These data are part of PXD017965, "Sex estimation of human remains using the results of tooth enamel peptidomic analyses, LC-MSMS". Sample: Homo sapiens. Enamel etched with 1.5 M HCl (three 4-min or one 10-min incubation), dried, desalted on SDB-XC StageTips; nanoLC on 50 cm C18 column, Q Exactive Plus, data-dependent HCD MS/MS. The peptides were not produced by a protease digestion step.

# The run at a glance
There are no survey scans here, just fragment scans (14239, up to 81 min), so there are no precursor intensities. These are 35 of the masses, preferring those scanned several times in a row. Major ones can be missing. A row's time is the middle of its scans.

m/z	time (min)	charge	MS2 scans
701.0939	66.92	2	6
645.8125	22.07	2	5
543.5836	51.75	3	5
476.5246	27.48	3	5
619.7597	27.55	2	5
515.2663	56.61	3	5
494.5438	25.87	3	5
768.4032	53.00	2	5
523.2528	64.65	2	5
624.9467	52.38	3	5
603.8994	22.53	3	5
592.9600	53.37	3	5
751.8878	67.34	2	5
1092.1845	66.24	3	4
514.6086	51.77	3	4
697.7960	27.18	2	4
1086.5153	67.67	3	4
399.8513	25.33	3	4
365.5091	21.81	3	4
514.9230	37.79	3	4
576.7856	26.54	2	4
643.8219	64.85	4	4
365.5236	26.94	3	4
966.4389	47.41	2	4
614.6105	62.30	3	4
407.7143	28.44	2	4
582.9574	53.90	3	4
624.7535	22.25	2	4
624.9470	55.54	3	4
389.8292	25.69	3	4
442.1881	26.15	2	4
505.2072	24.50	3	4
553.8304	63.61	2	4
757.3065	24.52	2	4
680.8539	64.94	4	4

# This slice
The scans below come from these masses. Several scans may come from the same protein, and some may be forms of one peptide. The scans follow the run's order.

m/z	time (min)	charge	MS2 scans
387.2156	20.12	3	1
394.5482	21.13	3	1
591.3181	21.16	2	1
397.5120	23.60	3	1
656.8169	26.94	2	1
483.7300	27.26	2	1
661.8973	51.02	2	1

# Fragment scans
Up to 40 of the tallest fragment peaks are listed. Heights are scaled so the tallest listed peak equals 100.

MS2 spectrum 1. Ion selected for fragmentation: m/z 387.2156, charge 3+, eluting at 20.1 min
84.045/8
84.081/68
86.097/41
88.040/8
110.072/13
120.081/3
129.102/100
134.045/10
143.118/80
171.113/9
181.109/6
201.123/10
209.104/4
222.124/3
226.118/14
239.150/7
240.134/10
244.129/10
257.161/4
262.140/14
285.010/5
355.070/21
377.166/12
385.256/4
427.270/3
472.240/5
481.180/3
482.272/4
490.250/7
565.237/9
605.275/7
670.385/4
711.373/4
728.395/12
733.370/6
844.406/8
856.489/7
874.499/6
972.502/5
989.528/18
Peaks accounted for:
  134.045 y_1 +D
  262.140 y_2 +K
  377.166 y_3 +D
  490.250 y_4 +I
  605.275 y_5 +D
  733.370 y_6 +K
  989.528 y_8 +KQ
  171.113 b_2 +GI
  427.270 b_4 +KQ
  670.385 b_6 +KD
  244.129 y_2-H2O
  472.240 y_4-H2O
  844.406 y_7-NH3
  972.502 y_8-NH3
  143.118 a_2
  257.161 internal-KQ
  385.256 internal-KQK
  84.045 immonium Q-NH3
  84.081 immonium K-NH3
  86.097 immonium L/I
  88.040 immonium D
Candidate sequences:
  GIKQKDIDKD, near certain, 99%
From: SPARC (SPARC, P09486)

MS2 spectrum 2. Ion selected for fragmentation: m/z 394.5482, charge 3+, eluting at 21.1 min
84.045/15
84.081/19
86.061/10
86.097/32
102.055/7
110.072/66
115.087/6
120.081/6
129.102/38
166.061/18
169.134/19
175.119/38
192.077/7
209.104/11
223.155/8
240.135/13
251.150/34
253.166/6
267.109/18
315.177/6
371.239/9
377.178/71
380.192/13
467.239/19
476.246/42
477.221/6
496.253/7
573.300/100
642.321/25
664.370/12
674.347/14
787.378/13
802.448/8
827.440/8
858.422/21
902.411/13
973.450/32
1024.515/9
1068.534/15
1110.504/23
Peaks accounted for:
  175.119 y_1 +R
  377.178 y_3 +SD
  476.246 y_4 +V
  573.300 y_5 +P
  674.347 y_6 +T
  802.448 y_7 +K
  1068.534 y_9 +HE
  251.150 b_2 +LH
  380.192 b_3 +E
  223.155 a_2
  267.109 internal-HE
  496.253 internal-HEKT
  84.045 immonium E-H2O
  84.081 immonium K-NH3
  86.097 immonium L/I
  102.055 immonium E
  110.072 immonium H
Candidate sequences:
  LHEKTPVSDR, near certain, 99%
From: Albumin (ALB, P02768)

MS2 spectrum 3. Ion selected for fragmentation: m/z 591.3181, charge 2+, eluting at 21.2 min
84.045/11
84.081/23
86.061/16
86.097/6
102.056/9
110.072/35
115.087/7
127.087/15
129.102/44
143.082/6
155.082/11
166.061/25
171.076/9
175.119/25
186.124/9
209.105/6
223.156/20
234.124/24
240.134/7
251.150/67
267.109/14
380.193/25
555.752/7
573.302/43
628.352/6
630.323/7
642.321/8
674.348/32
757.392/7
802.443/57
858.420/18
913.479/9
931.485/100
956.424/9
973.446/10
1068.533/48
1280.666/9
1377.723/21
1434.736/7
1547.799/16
Same neutral mass as scan 2, at another charge and at about the same time. The peaks in common include that scan's b_2, b_3, y_1, y_5, y_6 and y_7.
Peaks accounted for:
  175.119 y_1 +R
  573.302 y_5
  674.348 y_6 +T
  802.443 y_7 +K
  931.485 y_8 +E
  251.150 b_2 +LH
  380.193 b_3 +E
  913.479 y_8-H2O
  223.156 a_2
  267.109 internal-HE
  84.045 immonium E-H2O
  84.081 immonium K-NH3
  86.097 immonium L/I
  102.056 immonium E
  110.072 immonium H
Candidate sequences:
  LHEKTPVSDR, near certain, 99%
From: Albumin (ALB, P02768)

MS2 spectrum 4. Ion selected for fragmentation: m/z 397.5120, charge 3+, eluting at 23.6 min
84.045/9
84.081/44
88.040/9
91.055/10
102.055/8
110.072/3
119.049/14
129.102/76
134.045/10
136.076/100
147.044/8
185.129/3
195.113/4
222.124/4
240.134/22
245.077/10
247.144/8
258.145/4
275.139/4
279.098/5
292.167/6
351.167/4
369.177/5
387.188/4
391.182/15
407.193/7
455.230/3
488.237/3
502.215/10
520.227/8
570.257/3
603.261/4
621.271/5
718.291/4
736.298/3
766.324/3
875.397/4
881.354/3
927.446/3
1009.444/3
Peaks accounted for:
  134.045 y_1 +D
  391.182 y_3 +KE
  520.227 y_4 +E
  621.271 y_5 +T
  736.298 y_6 +D
  292.167 b_2 +YK
  455.230 b_3 +Y
  570.257 b_4 +D
  245.077 y_2-H2O
  502.215 y_4-H2O
  603.261 y_5-H2O
  718.291 y_6-H2O
  881.354 y_7-H2O
  1009.444 y_8-H2O
  275.139 b_2-NH3
  240.134 internal-EK-H2O
  258.145 internal-EK
  279.098 internal-YD
  369.177 internal-EKE-H2O
  387.188 internal-EKE
  407.193 internal-KYD
  488.237 internal-TEKE
  84.045 immonium E-H2O
  84.081 immonium K-NH3
  88.040 immonium D
  102.055 immonium E
  136.076 immonium Y
Candidate sequences:
  YKYDTEKED, near certain, 99%
From: Matrix metalloproteinase-20 (MMP20, O60882)

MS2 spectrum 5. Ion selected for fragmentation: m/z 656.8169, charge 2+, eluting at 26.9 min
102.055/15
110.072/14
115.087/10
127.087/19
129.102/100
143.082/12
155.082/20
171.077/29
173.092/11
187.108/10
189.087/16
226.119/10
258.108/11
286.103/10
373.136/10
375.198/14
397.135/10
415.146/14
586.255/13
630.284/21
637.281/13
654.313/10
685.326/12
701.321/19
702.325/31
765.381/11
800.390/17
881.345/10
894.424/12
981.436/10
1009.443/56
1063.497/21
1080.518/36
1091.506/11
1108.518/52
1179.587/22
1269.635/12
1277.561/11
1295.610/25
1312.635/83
Peaks accounted for:
  637.281 b_5
  765.381 b_6 +K
  894.424 b_7 +E
  1009.443 b_8 +D
  1108.518 b_9 +V
  187.108 y_2-H2O
  1091.506 b_9-NH3
  1080.518 a_9
  1312.635 p
  102.055 immonium E
Candidate sequences:
  KYDTEKEDVVS, near certain, 99%
From: Matrix metalloproteinase-20 (MMP20, O60882)

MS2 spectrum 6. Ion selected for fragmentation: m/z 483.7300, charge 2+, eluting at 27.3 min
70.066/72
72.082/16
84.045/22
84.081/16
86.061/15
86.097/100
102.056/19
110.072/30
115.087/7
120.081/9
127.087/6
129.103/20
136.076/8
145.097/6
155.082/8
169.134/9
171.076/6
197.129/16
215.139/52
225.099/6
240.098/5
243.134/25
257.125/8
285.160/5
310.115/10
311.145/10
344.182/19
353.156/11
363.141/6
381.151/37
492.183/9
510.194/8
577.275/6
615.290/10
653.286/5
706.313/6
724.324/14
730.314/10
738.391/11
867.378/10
Peaks accounted for:
  344.182 y_3 +PVE
  653.286 y_6 +GDH
  724.324 y_7 +A
  243.134 b_2 +LE
  706.313 y_7-H2O
  215.139 a_2
  169.134 internal-PV-CO
  197.129 internal-PV
  310.115 internal-GDH
  381.151 internal-AGDH
  70.066 immonium P
  72.082 immonium V
  84.045 immonium E-H2O
  86.097 immonium L/I
  102.056 immonium E
  110.072 immonium H
Candidate sequences:
  LEAGDHPVE, very likely, 90%
From: SPARC (SPARC, P09486)

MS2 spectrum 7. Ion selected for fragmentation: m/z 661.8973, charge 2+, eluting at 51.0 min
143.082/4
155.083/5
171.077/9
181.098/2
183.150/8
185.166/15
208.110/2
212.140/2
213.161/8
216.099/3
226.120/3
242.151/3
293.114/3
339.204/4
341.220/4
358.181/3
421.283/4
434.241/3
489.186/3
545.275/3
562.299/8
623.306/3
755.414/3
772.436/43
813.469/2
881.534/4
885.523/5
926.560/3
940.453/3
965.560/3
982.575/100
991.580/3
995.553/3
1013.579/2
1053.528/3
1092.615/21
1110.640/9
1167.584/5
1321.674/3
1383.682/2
Peaks accounted for:
  434.241 y_4
  562.299 y_5 +Q
  772.436 y_7 +PI
  885.523 y_8 +L
  982.575 y_9 +P
  1110.640 y_10 +Q
  213.161 b_2 +VI
  341.220 b_3 +Q
  545.275 y_5-NH3
  755.414 y_7-NH3
  1092.615 y_10-H2O
  185.166 a_2
  226.120 internal-QP
  242.151 internal-IQ
  339.204 internal-IQP
  421.283 internal-PLPI
Candidate sequences:
  VIQPLPIQASRT, near certain, 98%
From: Collagen alpha-1(V) chain (COL5A1, P20908)

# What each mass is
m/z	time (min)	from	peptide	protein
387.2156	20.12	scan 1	GIKQKDIDKD	SPARC
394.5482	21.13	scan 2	LHEKTPVSDR	ALB
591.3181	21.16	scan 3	LHEKTPVSDR	ALB
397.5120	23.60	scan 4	YKYDTEKED	MMP20
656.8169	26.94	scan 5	KYDTEKEDVVS	MMP20
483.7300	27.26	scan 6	LEAGDHPVE	SPARC
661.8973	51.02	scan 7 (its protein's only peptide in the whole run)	VIQPLPIQASRT	COL5A1 (rests on one peptide)

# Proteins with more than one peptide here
- Scans 1 and 6: 2 peptides of SPARC (SPARC, P09486). These scans cover residues 206-214 and 291-300 of its 303 residues.
- Scans 4 and 5: 2 peptides of Matrix metalloproteinase-20 (MMP20, O60882). These scans cover residues 462-473 of its 483 residues.